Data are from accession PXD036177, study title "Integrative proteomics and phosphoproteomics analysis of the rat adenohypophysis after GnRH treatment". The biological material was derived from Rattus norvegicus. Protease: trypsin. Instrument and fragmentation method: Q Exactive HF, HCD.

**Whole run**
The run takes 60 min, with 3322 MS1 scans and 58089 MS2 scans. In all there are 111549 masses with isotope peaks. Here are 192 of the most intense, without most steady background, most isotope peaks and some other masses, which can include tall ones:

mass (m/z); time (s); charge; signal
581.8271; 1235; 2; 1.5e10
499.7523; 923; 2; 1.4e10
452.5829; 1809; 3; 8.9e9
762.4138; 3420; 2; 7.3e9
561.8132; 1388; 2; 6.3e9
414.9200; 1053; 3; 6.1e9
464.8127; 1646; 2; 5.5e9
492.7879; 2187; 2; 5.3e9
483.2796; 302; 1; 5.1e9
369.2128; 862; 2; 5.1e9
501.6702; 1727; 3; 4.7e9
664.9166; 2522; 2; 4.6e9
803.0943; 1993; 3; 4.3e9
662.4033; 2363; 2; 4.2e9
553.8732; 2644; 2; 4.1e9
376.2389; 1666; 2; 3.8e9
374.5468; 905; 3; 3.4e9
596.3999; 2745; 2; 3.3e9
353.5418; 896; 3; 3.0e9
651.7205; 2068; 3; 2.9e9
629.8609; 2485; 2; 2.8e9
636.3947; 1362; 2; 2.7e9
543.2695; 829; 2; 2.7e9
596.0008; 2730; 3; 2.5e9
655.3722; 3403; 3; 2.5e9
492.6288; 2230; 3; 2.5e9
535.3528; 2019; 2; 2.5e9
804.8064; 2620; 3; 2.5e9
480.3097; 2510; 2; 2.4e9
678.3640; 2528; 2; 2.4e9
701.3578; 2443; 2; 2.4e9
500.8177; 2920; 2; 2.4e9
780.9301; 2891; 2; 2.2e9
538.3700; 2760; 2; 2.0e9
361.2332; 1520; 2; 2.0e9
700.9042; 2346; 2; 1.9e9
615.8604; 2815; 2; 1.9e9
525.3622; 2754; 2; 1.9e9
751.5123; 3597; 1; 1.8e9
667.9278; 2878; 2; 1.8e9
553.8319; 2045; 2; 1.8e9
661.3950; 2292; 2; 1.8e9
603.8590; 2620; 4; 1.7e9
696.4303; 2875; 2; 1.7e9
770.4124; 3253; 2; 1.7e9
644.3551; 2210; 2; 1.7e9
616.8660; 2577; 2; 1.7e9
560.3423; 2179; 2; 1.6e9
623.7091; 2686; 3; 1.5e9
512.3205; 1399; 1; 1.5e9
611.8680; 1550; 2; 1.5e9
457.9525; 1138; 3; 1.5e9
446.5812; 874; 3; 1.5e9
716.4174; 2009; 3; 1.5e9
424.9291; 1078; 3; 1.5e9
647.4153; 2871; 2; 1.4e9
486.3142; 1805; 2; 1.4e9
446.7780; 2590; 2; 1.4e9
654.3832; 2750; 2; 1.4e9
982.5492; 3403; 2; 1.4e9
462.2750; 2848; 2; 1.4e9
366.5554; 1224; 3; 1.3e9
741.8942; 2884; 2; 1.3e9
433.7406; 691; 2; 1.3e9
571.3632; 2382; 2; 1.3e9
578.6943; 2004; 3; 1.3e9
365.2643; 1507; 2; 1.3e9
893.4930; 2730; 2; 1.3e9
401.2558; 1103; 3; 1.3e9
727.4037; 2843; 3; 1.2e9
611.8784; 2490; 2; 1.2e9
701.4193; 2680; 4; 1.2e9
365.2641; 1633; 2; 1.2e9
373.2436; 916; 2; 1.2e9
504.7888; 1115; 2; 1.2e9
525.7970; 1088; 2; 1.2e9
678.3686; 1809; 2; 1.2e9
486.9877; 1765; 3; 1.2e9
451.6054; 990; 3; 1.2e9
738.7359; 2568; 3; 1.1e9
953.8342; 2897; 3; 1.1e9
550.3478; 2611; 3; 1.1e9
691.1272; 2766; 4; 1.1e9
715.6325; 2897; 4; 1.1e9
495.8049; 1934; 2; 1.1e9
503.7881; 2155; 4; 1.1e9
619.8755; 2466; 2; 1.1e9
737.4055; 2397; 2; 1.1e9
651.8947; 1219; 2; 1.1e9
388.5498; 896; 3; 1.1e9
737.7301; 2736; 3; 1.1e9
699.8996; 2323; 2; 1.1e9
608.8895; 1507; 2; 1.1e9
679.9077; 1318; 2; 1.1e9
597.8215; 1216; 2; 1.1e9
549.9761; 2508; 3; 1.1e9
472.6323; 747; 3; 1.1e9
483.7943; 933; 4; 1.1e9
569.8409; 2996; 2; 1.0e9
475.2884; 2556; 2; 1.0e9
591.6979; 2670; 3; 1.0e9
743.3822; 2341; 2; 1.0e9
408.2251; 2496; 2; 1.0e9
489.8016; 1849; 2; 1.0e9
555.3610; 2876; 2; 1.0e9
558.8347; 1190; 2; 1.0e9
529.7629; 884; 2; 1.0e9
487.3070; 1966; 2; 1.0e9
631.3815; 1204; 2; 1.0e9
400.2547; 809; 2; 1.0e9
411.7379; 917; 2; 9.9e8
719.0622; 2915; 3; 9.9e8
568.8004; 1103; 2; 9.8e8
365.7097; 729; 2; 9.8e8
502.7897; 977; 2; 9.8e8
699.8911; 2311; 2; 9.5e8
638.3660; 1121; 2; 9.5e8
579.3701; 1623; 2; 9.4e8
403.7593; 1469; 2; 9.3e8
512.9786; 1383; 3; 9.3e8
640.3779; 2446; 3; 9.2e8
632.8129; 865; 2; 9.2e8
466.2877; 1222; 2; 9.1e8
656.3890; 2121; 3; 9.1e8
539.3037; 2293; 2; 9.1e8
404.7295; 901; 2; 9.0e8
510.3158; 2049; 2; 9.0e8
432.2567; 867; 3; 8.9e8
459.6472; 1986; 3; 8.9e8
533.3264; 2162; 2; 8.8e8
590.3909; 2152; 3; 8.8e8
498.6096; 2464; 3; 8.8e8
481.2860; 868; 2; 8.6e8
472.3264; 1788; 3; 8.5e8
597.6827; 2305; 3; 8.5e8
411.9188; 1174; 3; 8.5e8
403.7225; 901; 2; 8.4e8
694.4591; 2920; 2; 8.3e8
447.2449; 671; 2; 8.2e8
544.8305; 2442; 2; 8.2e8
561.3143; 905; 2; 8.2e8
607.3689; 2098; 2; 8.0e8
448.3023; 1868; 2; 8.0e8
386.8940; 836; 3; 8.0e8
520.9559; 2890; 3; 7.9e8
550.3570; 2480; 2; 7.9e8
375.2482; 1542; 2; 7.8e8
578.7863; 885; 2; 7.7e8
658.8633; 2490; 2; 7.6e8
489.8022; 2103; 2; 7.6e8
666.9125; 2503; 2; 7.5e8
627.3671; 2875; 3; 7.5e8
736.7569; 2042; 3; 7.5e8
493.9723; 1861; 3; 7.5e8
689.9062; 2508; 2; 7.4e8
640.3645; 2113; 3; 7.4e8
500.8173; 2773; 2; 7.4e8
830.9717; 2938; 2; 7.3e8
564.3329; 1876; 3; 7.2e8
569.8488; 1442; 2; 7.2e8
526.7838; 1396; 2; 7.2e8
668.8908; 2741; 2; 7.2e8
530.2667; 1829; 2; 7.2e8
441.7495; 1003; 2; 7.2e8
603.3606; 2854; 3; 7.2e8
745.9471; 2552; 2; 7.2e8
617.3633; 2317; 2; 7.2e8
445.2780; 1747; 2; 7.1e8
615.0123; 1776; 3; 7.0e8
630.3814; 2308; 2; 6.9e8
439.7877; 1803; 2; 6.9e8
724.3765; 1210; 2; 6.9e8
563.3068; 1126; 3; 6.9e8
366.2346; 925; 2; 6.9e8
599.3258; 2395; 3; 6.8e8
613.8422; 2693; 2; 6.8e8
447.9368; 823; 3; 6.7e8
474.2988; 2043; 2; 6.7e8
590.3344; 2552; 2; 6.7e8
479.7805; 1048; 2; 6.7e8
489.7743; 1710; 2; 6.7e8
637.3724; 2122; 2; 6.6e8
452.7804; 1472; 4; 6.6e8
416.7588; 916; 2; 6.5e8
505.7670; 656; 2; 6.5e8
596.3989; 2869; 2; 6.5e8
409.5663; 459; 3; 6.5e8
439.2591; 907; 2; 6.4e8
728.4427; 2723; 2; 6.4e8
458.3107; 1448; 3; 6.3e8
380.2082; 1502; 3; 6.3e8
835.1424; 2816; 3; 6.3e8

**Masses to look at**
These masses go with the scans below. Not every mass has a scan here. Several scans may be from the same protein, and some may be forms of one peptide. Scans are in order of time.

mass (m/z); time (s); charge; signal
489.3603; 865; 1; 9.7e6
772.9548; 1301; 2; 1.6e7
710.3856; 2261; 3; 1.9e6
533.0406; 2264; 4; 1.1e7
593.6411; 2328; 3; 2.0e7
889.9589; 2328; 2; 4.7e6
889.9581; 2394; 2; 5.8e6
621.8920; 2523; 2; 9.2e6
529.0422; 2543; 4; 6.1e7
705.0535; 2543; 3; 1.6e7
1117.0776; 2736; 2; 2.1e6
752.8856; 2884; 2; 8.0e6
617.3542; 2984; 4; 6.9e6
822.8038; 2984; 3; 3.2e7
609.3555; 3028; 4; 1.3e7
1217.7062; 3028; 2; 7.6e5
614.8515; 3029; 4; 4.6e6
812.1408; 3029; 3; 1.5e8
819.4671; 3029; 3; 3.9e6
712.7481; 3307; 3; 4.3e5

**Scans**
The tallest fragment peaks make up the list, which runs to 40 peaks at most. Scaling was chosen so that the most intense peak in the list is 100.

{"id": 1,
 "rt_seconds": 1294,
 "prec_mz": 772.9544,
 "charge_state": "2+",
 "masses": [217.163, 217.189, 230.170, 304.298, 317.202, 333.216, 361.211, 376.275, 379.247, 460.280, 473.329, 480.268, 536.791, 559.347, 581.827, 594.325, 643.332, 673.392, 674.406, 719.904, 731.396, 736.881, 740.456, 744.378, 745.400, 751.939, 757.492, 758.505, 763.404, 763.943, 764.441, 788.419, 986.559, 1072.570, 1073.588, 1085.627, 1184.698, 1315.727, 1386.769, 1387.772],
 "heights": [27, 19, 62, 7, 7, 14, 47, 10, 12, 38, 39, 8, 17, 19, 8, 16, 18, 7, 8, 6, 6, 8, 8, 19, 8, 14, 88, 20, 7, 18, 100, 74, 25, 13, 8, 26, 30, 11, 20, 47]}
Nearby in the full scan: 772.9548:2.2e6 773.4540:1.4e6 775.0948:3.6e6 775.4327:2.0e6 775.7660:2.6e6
Ions assigned: 764.44 = precursor-NH3^2, 757.49 = y5, 788.42 = b5, 230.17 = cleaved tag, 361.21 = b1, 473.33 = y2, 460.28 = b2, 1184.70 = y9, 1085.63 = y8, 986.56 = y7, 559.35 = b3, 763.94 = precursor-H2O^2, 536.79 = b8^2, 333.22 = a1, 1072.57 = b8, 379.25 = y5^2, 376.28 = y1, 740.46 = y5-NH3, 673.39 = b4
Best candidate: [TMT6plex]-MVVNDAGRPK[TMT6plex] (99%)
From: Heat shock cognate 71 kDa protein (Hspa8, P63018)

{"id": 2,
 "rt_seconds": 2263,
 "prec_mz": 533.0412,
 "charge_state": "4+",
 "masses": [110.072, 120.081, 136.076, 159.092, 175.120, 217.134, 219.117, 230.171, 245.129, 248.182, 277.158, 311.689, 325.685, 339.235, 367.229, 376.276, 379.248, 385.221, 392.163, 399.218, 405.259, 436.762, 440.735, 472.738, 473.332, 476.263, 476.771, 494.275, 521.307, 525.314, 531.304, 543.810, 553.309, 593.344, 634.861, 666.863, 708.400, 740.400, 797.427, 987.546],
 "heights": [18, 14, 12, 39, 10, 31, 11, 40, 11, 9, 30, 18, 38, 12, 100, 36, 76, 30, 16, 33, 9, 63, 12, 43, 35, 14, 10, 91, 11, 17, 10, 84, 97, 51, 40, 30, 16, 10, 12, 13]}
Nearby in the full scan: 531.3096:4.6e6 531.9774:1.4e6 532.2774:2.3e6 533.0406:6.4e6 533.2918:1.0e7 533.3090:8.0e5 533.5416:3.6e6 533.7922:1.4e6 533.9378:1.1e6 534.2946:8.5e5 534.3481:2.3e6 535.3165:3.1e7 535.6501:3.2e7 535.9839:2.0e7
Compared with scan 1, the neutral mass is about 584.24 Da heavier. Shared peaks include scan 1's y1, y2 and y5^2.
Ions assigned: 367.23 = b1, 553.31 = b2, 494.28 = y7^2, 543.81 = y8^2, 379.25 = y5^2, 436.76 = y6^2, 593.34 = y9^2, 472.74 = b5^2, 230.17 = cleaved tag, 634.86 = y10-CH4SO^2, 159.09 = Imm-W, 325.69 = b3^2, 376.28 = y1, 473.33 = y2, 399.22 = b4^2, 217.13 = internal PF-CO, 666.86 = y10^2, 277.16 = b2^2, 110.07 = Imm-H, 525.31 = a2, 708.40 = y11-CH4SO^2, 392.16 = internal PFM[Oxidation], 120.08 = Imm-F, 987.55 = y7, 797.43 = b4, 339.24 = a1, 245.13 = internal PF, 740.40 = y11^2
Best candidate: [TMT6plex]-HWPFM[Oxidation]VVN[Deamidated]DAGRPK[TMT6plex] (99%)
From: Heat shock cognate 71 kDa protein (Hspa8, P63018)

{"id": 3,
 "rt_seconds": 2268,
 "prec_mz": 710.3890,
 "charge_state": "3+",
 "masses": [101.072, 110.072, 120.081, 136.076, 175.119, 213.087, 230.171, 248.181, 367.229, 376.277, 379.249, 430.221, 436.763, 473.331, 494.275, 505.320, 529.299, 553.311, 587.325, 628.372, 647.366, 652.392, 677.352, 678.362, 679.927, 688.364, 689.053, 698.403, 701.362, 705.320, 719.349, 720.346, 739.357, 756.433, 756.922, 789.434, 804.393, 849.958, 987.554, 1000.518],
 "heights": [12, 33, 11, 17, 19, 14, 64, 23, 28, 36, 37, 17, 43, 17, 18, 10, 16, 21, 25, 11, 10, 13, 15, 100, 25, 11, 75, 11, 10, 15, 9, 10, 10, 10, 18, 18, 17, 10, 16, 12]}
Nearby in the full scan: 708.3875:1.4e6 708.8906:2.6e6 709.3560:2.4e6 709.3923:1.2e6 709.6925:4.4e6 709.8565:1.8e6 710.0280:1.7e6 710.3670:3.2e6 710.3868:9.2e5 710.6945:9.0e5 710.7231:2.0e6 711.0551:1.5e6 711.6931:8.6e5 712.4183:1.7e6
Same neutral mass as scan 2, in a different charge state and at about the same time. The peaks in common include scan 2's b1, b2, y1, y2, y5^2, y6^2, y7 and y7^2.
Ions assigned: 689.05 = precursor-CH4SO^3, 230.17 = cleaved tag, 436.76 = y6^2, 379.25 = y5^2, 376.28 = y1, 110.07 = Imm-H, 367.23 = b1, 553.31 = b2, 494.28 = y7^2, 473.33 = y2, 987.55 = y7, 120.08 = Imm-F
Best candidate: [TMT6plex]-HWPFM[Oxidation]VVN[Deamidated]DAGRPK[TMT6plex] (85%); alternatively [TMT6plex]-HWP[Oxidation]FMVVN[Deamidated]DAGRPK[TMT6plex] (10%)
From: Heat shock cognate 71 kDa protein (Hspa8, P63018)

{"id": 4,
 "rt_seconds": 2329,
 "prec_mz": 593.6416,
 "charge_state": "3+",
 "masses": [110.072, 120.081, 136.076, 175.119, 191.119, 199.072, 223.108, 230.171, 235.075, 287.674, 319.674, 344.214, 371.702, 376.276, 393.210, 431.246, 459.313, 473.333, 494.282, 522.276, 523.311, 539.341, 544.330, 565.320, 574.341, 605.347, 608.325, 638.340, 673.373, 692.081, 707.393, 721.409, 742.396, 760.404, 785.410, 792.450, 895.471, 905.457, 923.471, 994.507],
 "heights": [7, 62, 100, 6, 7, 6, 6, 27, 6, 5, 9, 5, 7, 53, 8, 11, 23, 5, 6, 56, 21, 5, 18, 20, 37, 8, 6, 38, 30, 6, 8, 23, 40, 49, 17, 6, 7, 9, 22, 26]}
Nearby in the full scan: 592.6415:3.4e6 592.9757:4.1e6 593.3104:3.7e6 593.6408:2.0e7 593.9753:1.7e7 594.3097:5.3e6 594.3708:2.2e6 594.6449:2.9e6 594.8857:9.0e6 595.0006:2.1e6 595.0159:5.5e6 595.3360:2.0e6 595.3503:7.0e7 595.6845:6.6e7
Ions assigned: 136.08 = Imm-Y, 120.08 = Imm-F, 376.28 = y1, 760.40 = b5, 742.40 = b5-H2O, 638.34 = y3, 574.34 = y3-CH4SO, 673.37 = b4, 230.17 = cleaved tag, 994.51 = b7, 721.41 = y4-CH4SO, 459.31 = y2-CH4SO, 923.47 = b6, 523.31 = y2, 544.33 = b3, 785.41 = y4, 431.25 = b2, 905.46 = b6-H2O, 319.67 = y3^2, 393.21 = y4^2, 895.47 = a6, 792.45 = y5-CH4SO, 344.21 = b1, 287.67 = y3-CH4SO^2
Best candidate: [TMT6plex]-NSLESYAFN[Deamidated]M[Oxidation]K[TMT6plex] (99%)
From: Heat shock cognate 71 kDa protein (Hspa8, P63018)

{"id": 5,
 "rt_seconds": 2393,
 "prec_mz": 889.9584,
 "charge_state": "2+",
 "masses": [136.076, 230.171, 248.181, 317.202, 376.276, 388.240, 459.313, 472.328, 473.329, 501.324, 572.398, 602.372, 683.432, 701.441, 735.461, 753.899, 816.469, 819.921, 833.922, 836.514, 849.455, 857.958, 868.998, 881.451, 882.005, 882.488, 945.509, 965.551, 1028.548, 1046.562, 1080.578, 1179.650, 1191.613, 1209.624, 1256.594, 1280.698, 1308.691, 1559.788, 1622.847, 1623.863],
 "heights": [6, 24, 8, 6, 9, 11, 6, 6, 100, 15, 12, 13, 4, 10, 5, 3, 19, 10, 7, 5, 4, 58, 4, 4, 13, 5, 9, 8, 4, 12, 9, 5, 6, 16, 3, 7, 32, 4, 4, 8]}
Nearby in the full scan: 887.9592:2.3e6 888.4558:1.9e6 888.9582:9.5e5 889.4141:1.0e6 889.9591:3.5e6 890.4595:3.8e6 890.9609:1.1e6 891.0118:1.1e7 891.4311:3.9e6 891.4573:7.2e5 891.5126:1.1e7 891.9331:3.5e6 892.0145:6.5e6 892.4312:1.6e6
Ions assigned: nothing assigned
Best candidate: no confident match

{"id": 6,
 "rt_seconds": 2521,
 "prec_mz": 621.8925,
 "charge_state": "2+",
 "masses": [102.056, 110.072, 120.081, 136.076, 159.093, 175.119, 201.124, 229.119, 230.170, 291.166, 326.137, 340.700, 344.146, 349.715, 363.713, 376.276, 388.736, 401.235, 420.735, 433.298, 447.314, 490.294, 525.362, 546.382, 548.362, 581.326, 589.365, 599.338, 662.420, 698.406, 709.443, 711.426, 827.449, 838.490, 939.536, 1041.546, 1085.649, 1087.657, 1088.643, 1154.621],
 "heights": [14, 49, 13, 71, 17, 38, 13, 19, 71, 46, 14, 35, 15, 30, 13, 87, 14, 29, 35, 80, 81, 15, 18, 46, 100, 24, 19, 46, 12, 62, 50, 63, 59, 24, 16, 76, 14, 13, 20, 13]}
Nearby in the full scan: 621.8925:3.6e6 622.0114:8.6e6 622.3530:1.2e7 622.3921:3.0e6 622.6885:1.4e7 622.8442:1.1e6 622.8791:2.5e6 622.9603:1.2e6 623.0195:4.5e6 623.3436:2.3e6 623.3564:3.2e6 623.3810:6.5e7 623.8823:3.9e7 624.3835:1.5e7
Ions assigned: 230.17 = cleaved tag, 175.12 = y1, 838.49 = b7-H2O
Best candidate: [TMT6plex]-GTIAGLNVLR (55%); alternatively [TMT6plex]-AGRRWVLR (10%); alternatively anything else (35%)
From: Heat shock cognate 71 kDa protein (Hspa8, P63018), if the peptide is right

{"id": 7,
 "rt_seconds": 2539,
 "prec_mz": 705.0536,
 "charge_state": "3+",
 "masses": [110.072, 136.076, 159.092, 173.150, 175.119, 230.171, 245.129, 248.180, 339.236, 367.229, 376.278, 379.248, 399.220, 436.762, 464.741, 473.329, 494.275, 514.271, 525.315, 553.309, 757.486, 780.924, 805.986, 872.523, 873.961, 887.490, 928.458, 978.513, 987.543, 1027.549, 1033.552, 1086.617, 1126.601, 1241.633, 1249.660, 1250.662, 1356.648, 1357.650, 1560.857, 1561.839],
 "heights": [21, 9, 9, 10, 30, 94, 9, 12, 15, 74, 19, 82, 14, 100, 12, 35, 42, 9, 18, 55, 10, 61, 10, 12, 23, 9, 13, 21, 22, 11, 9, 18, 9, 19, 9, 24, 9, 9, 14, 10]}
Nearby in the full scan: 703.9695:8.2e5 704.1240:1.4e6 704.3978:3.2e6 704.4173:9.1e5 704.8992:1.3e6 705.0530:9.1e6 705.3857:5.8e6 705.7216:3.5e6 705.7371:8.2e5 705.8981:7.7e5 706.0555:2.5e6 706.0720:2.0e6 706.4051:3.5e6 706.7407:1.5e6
Relative to scan 2, this peptide measures about 16.00 Da lighter. Shared peaks include scan 2's b2, b4^2, y1, y2, y5^2, y6^2, y7 and y7^2. Moved by the same mass, divided by the ion's charge: that scan's b5^2 to 464.74.
Ions assigned: 436.76 = y6^2, 230.17 = cleaved tag, 379.25 = y5^2, 367.23 = b1, 780.92 = y12^2, 553.31 = b2, 494.28 = y7^2, 473.33 = y2, 873.96 = y13^2, 987.54 = y7, 110.07 = Imm-H, 1241.63 = b8, 376.28 = y1, 1086.62 = y8, 525.32 = a2, 339.24 = a1, 399.22 = b4^2, 1560.86 = y12, 928.46 = b5, 464.74 = b5^2, 872.52 = y6, 1027.55 = b6, 757.49 = y5, 159.09 = Imm-W, 1126.60 = b7, 245.13 = internal PF, 1357.65 = b9+i, 514.27 = b6^2, 1356.65 = b9
Best candidate: [TMT6plex]-HWPFMVVN[Deamidated]DAGRPK[TMT6plex] (99%)
From: Heat shock cognate 71 kDa protein (Hspa8, P63018)

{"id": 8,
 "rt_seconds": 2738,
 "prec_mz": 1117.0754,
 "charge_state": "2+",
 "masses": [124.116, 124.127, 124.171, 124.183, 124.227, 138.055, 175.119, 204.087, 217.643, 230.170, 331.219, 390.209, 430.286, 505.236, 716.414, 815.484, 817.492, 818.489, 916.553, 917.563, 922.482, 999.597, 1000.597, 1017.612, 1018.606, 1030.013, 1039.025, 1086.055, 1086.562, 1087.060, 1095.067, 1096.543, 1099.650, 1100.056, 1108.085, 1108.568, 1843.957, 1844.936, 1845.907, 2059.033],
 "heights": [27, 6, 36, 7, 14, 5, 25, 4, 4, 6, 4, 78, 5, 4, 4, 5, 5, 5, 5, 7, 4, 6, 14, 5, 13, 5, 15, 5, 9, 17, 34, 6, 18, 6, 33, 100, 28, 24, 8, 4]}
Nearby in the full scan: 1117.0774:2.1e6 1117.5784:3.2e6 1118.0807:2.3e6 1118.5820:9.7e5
Ions assigned: 1108.57 = precursor-NH3^2, 390.21 = y3, 1843.96 = b15, 175.12 = y1, 230.17 = cleaved tag, 430.29 = b2, 815.48 = b6, 716.41 = b5, 331.22 = b1, 2059.03 = b17
Best candidate: [TMT6plex]-TVTNAVVTVPAYFNDSQR, carrying a sodium ion in place of a proton (+21.982 Da) at an undetermined site (40%); alternatively anything else (60%)
From: Heat shock cognate 71 kDa protein (Hspa8, P63018), if the peptide is right

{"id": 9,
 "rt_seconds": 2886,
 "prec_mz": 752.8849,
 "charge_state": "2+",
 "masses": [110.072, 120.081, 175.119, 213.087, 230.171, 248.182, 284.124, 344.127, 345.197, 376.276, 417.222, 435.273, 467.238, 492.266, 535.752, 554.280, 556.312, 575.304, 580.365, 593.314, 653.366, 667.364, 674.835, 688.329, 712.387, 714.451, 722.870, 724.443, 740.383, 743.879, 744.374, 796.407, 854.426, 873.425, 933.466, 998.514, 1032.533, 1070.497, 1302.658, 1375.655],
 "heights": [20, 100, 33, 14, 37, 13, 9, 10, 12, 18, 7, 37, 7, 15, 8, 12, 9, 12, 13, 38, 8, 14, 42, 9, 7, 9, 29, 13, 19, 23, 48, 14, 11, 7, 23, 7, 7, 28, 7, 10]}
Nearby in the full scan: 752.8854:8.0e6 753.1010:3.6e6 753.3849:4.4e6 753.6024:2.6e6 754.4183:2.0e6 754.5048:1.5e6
Ions assigned: nothing assigned
Best candidate: not identified

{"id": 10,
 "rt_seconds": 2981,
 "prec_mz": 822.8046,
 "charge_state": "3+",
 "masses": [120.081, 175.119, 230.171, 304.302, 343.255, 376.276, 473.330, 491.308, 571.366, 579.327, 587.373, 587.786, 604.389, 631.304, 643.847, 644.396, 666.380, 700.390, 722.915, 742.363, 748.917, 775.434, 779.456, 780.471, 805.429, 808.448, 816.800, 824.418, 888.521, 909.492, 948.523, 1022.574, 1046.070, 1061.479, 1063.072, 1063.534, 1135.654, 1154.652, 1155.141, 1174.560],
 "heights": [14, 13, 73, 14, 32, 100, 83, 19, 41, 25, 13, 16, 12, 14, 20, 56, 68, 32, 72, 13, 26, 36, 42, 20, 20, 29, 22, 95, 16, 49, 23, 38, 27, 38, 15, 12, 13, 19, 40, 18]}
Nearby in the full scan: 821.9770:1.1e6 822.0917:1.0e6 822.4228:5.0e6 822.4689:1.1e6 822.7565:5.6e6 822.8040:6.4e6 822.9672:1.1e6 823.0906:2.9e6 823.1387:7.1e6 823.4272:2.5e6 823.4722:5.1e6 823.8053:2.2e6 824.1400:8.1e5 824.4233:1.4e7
Ions assigned: 376.28 = y1, 230.17 = cleaved tag, 722.92 = b8^2, 666.38 = b7^2, 909.49 = y5, 779.46 = b9^2, 571.37 = b3, 1022.57 = y6, 343.26 = b1, 1046.07 = b13^2, 948.52 = y11^2, 816.80 = precursor-H2O^3, 805.43 = y4-NH3, 491.31 = y2, 1135.65 = y7, 604.39 = y3
Best candidate: [TMT6plex]-ILDK[TMT6plex]C[Carbamidomethyl]NEIISW[Dioxidation]LDK[TMT6plex] (90%)
From: Heat shock cognate 71 kDa protein (Hspa8, P63018)

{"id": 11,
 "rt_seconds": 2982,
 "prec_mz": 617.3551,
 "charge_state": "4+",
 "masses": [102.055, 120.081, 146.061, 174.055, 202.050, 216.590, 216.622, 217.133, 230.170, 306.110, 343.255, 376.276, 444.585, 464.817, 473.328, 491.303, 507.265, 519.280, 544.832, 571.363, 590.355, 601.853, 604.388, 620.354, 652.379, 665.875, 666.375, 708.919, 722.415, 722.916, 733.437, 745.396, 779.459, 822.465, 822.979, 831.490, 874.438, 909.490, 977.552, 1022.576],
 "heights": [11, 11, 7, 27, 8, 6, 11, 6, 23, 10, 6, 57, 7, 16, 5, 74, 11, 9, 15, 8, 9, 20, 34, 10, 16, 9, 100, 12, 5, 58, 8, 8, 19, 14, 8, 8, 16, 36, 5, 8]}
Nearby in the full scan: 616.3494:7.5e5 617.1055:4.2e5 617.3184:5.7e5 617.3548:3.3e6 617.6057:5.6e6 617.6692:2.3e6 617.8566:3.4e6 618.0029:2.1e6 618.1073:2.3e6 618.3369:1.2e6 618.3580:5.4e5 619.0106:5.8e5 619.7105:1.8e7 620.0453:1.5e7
Same neutral mass as scan 10, at another charge and at about the same time. Recurring here: scan 10's b7^2, b8^2, b9^2, y1, y2, y3, y5 and y6.
Ions assigned: 666.38 = b7^2, 491.30 = y2, 722.92 = b8^2, 376.28 = y1, 909.49 = y5, 604.39 = y3, 230.17 = cleaved tag, 601.85 = b6^2, 779.46 = b9^2, 464.82 = b4^2, 544.83 = b5^2, 822.47 = y4, 102.06 = Imm-E, 306.11 = internal SW[Dioxidation], 571.36 = b3, 1022.58 = y6, 822.98 = b10^2, 343.26 = b1
Best candidate: [TMT6plex]-ILDK[TMT6plex]C[Carbamidomethyl]NEIISW[Dioxidation]LDK[TMT6plex] (90%)
From: Heat shock cognate 71 kDa protein (Hspa8, P63018)

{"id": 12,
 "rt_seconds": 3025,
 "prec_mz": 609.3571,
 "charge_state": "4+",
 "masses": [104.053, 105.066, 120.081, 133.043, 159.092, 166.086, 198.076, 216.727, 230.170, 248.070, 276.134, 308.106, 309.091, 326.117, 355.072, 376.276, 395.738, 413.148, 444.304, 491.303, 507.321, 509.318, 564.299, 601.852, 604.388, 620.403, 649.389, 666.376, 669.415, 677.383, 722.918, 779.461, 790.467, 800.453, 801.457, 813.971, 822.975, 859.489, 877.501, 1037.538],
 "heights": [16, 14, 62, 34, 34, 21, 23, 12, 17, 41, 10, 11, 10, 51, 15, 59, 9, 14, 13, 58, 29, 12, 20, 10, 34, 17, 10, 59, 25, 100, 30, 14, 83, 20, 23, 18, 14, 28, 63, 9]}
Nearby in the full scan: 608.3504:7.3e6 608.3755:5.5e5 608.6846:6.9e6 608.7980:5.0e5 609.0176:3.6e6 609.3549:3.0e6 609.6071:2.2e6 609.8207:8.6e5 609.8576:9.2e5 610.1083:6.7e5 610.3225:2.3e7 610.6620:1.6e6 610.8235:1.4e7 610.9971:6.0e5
Against scan 11, the neutral mass is about 31.99 Da lighter. Recurring here: that scan's b6^2, b7^2, b8^2, b9^2, b10^2, y1, y2 and y3. Moved by the same mass: scan 11's y4 to 790.47, y5 to 877.50.
Ions assigned: 790.47 = y4, 877.50 = y5, 376.28 = y1, 666.38 = b7^2, 491.30 = y2, 133.04 = Imm-C(cam), 159.09 = Imm-W, 604.39 = y3, 722.92 = b8^2, 859.49 = y5-H2O, 813.97 = b10-H2O^2, 230.17 = cleaved tag, 779.46 = b9^2, 822.98 = b10^2, 601.85 = b6^2, 395.74 = y4^2
Best candidate: [TMT6plex]-ILDK[TMT6plex]C[Carbamidomethyl]NEIISWLDK[TMT6plex] (99%)
From: Heat shock cognate 71 kDa protein (Hspa8, P63018)

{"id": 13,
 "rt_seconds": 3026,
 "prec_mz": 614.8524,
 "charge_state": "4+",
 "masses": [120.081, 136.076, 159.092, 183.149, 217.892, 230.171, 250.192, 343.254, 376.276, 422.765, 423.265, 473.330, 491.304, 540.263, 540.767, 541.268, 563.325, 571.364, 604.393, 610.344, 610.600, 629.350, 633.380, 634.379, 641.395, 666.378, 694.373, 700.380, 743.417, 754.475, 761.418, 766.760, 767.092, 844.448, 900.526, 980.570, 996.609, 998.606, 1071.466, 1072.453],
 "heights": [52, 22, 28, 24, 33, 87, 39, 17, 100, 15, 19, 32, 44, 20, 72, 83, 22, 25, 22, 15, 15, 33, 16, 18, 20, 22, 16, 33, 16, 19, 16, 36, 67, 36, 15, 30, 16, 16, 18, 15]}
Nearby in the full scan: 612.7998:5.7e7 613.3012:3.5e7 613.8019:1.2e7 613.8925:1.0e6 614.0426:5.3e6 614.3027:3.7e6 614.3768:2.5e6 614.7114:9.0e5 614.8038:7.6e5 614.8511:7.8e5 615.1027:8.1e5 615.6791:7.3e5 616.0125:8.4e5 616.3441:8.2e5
Ions assigned: nothing assigned
Best candidate: none found

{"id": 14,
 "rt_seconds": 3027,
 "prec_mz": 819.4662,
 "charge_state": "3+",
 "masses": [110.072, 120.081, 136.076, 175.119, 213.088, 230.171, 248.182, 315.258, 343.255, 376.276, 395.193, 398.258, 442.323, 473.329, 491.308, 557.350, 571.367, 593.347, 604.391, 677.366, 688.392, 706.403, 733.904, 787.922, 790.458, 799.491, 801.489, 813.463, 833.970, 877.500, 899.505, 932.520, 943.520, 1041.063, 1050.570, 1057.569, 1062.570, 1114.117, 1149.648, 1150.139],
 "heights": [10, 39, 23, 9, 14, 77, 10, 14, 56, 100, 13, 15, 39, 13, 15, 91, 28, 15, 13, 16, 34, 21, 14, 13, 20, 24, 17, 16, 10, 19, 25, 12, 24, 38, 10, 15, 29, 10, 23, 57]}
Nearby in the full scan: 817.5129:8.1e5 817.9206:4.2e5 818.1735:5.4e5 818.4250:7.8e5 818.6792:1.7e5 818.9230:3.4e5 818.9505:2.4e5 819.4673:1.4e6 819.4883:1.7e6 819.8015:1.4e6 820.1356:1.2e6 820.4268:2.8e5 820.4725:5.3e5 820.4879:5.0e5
Compared with scan 12, this peptide measures about 21.98 Da heavier. Recurring here: scan 12's y1, y2, y3, y4 and y5. Moved by the same mass, divided by the ion's charge: scan 12's b7^2 to 677.37, b8^2 to 733.90, b10^2 to 833.97.
Ions assigned: 376.28 = y1, 230.17 = cleaved tag, 343.26 = b1, 1041.06 = b13^2, 571.37 = b3, 943.52 = y11^2, 790.46 = y4, 877.50 = y5, 677.37 = b7^2, 813.46 = precursor-H2O^3, 593.35 = b6-NH3^2, 1057.57 = y13^2, 491.31 = y2, 733.90 = b8^2, 315.26 = a1, 604.39 = y3, 833.97 = b10^2
Best candidate: [TMT6plex]-ILDK[TMT6plex]C[Carbamidomethyl]NEIISWLDK[TMT6plex] with a sodium ion in place of a proton (+21.982 Da) (unlocalised) (90%)
From: Heat shock cognate 71 kDa protein (Hspa8, P63018)

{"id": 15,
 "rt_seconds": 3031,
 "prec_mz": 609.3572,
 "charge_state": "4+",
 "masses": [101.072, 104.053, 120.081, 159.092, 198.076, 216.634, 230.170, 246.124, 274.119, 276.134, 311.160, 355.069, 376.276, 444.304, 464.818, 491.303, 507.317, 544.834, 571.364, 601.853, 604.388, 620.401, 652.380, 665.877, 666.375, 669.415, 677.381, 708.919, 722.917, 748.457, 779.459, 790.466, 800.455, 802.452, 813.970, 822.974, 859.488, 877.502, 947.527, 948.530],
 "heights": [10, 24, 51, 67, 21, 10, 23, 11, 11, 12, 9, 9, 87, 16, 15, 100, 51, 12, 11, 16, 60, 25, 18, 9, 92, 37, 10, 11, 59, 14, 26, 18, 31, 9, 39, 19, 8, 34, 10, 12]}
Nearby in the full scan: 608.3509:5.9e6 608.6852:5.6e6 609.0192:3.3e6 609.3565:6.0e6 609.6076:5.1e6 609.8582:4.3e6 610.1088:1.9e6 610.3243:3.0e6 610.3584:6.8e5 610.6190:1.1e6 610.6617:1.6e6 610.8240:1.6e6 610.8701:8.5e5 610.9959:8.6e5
The same precursor as scan 12 and at about the same time. Shared peaks include that scan's b8^2, b9^2, b10^2, y1, y2, y3, y4 and y5.
Ions assigned: 491.30 = y2, 666.38 = b7^2, 376.28 = y1, 159.09 = Imm-W, 604.39 = y3, 722.92 = b8^2, 813.97 = b10-H2O^2, 877.50 = y5, 779.46 = b9^2, 230.17 = cleaved tag, 822.97 = b10^2, 790.47 = y4, 601.85 = b6^2, 464.82 = b4^2, 544.83 = b5^2, 571.36 = b3, 274.12 = internal SW, 246.12 = internal SW-CO, 859.49 = y5-H2O
Best candidate: [TMT6plex]-ILDK[TMT6plex]C[Carbamidomethyl]NEIISWLDK[TMT6plex] (99%)
From: Heat shock cognate 71 kDa protein (Hspa8, P63018)

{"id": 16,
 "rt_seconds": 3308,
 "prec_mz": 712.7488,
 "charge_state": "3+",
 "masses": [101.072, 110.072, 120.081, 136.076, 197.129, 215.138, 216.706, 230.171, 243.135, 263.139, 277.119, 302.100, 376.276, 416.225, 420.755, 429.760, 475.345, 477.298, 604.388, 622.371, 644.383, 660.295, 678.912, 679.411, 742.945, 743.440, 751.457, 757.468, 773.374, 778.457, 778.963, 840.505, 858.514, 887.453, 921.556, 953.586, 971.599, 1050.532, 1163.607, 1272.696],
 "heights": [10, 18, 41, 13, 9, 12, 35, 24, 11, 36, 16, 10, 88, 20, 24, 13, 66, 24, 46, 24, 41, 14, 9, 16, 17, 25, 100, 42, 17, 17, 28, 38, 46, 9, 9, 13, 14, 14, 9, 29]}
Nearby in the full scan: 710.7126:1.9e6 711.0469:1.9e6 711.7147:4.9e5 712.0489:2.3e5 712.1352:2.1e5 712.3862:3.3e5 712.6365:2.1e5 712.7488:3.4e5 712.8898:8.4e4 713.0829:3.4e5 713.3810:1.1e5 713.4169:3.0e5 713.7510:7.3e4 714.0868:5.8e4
Ions assigned: 751.46 = y4, 376.28 = y1, 475.35 = y2, 604.39 = y3, 858.51 = b6, 757.47 = b5, 120.08 = Imm-F, 644.38 = b4, 840.51 = b6-H2O, 1272.70 = b10, 230.17 = cleaved tag, 277.12 = internal FE, 971.60 = b7, 953.59 = b7-H2O, 215.14 = internal LT, 243.14 = internal IE, 302.10 = internal EDG, 921.56 = y6, 197.13 = internal LT-H2O
Best candidate: [TMT6plex]-DVSILTIEDGIFEVK[TMT6plex] (99%)
From: Heat shock cognate 71 kDa protein (Hspa8, P63018) (or a close relative)

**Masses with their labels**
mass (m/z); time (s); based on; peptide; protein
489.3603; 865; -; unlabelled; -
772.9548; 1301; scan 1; [TMT6plex]-MVVNDAGRPK[TMT6plex]; Hspa8
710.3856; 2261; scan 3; [TMT6plex]-HWPFM[Oxidation]VVN[Deamidated]DAGRPK[TMT6plex] (site uncertain); Hspa8
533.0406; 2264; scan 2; [TMT6plex]-HWPFM[Oxidation]VVN[Deamidated]DAGRPK[TMT6plex]; Hspa8
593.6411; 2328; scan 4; [TMT6plex]-NSLESYAFN[Deamidated]M[Oxidation]K[TMT6plex]; Hspa8
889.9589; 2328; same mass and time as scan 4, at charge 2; [TMT6plex]-NSLESYAFN[Deamidated]M[Oxidation]K[TMT6plex]; Hspa8
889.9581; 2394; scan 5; unlabelled; -
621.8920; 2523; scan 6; [TMT6plex]-GTIAGLNVLR (uncertain); Hspa8, if the peptide is right
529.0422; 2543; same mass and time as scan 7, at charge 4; [TMT6plex]-HWPFMVVN[Deamidated]DAGRPK[TMT6plex]; Hspa8
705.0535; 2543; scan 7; [TMT6plex]-HWPFMVVN[Deamidated]DAGRPK[TMT6plex]; Hspa8
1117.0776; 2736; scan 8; [TMT6plex]-TVTNAVVTVPAYFNDSQR and a sodium ion in place of a proton (+21.982 Da), position not fixed by the fragments (only a guess); Hspa8, if the peptide is right
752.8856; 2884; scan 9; unlabelled; -
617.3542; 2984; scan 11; [TMT6plex]-ILDK[TMT6plex]C[Carbamidomethyl]NEIISW[Dioxidation]LDK[TMT6plex]; Hspa8
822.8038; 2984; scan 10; [TMT6plex]-ILDK[TMT6plex]C[Carbamidomethyl]NEIISW[Dioxidation]LDK[TMT6plex]; Hspa8
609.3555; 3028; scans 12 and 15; [TMT6plex]-ILDK[TMT6plex]C[Carbamidomethyl]NEIISWLDK[TMT6plex]; Hspa8
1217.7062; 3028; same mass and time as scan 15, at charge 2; [TMT6plex]-ILDK[TMT6plex]C[Carbamidomethyl]NEIISWLDK[TMT6plex]; Hspa8
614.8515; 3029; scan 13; unlabelled; -
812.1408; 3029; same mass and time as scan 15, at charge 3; [TMT6plex]-ILDK[TMT6plex]C[Carbamidomethyl]NEIISWLDK[TMT6plex]; Hspa8
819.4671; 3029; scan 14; [TMT6plex]-ILDK[TMT6plex]C[Carbamidomethyl]NEIISWLDK[TMT6plex], carrying a sodium ion in place of a proton (+21.982 Da) at an undetermined site; Hspa8
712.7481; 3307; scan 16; [TMT6plex]-DVSILTIEDGIFEVK[TMT6plex]; Hspa8 (or a close relative)

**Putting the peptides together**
- Scans 1, 2, 3, 4, 7, 10, 11, 12, 14, 15 and 16: 5 peptides of Heat shock cognate 71 kDa protein (Hspa8, P63018). These scans cover residues 89-102, 206-220, 540-550 and 570-583 of its 646 residues. 1 of the peptides could also come from a close relative. Scans 6 and 8 may belong here too.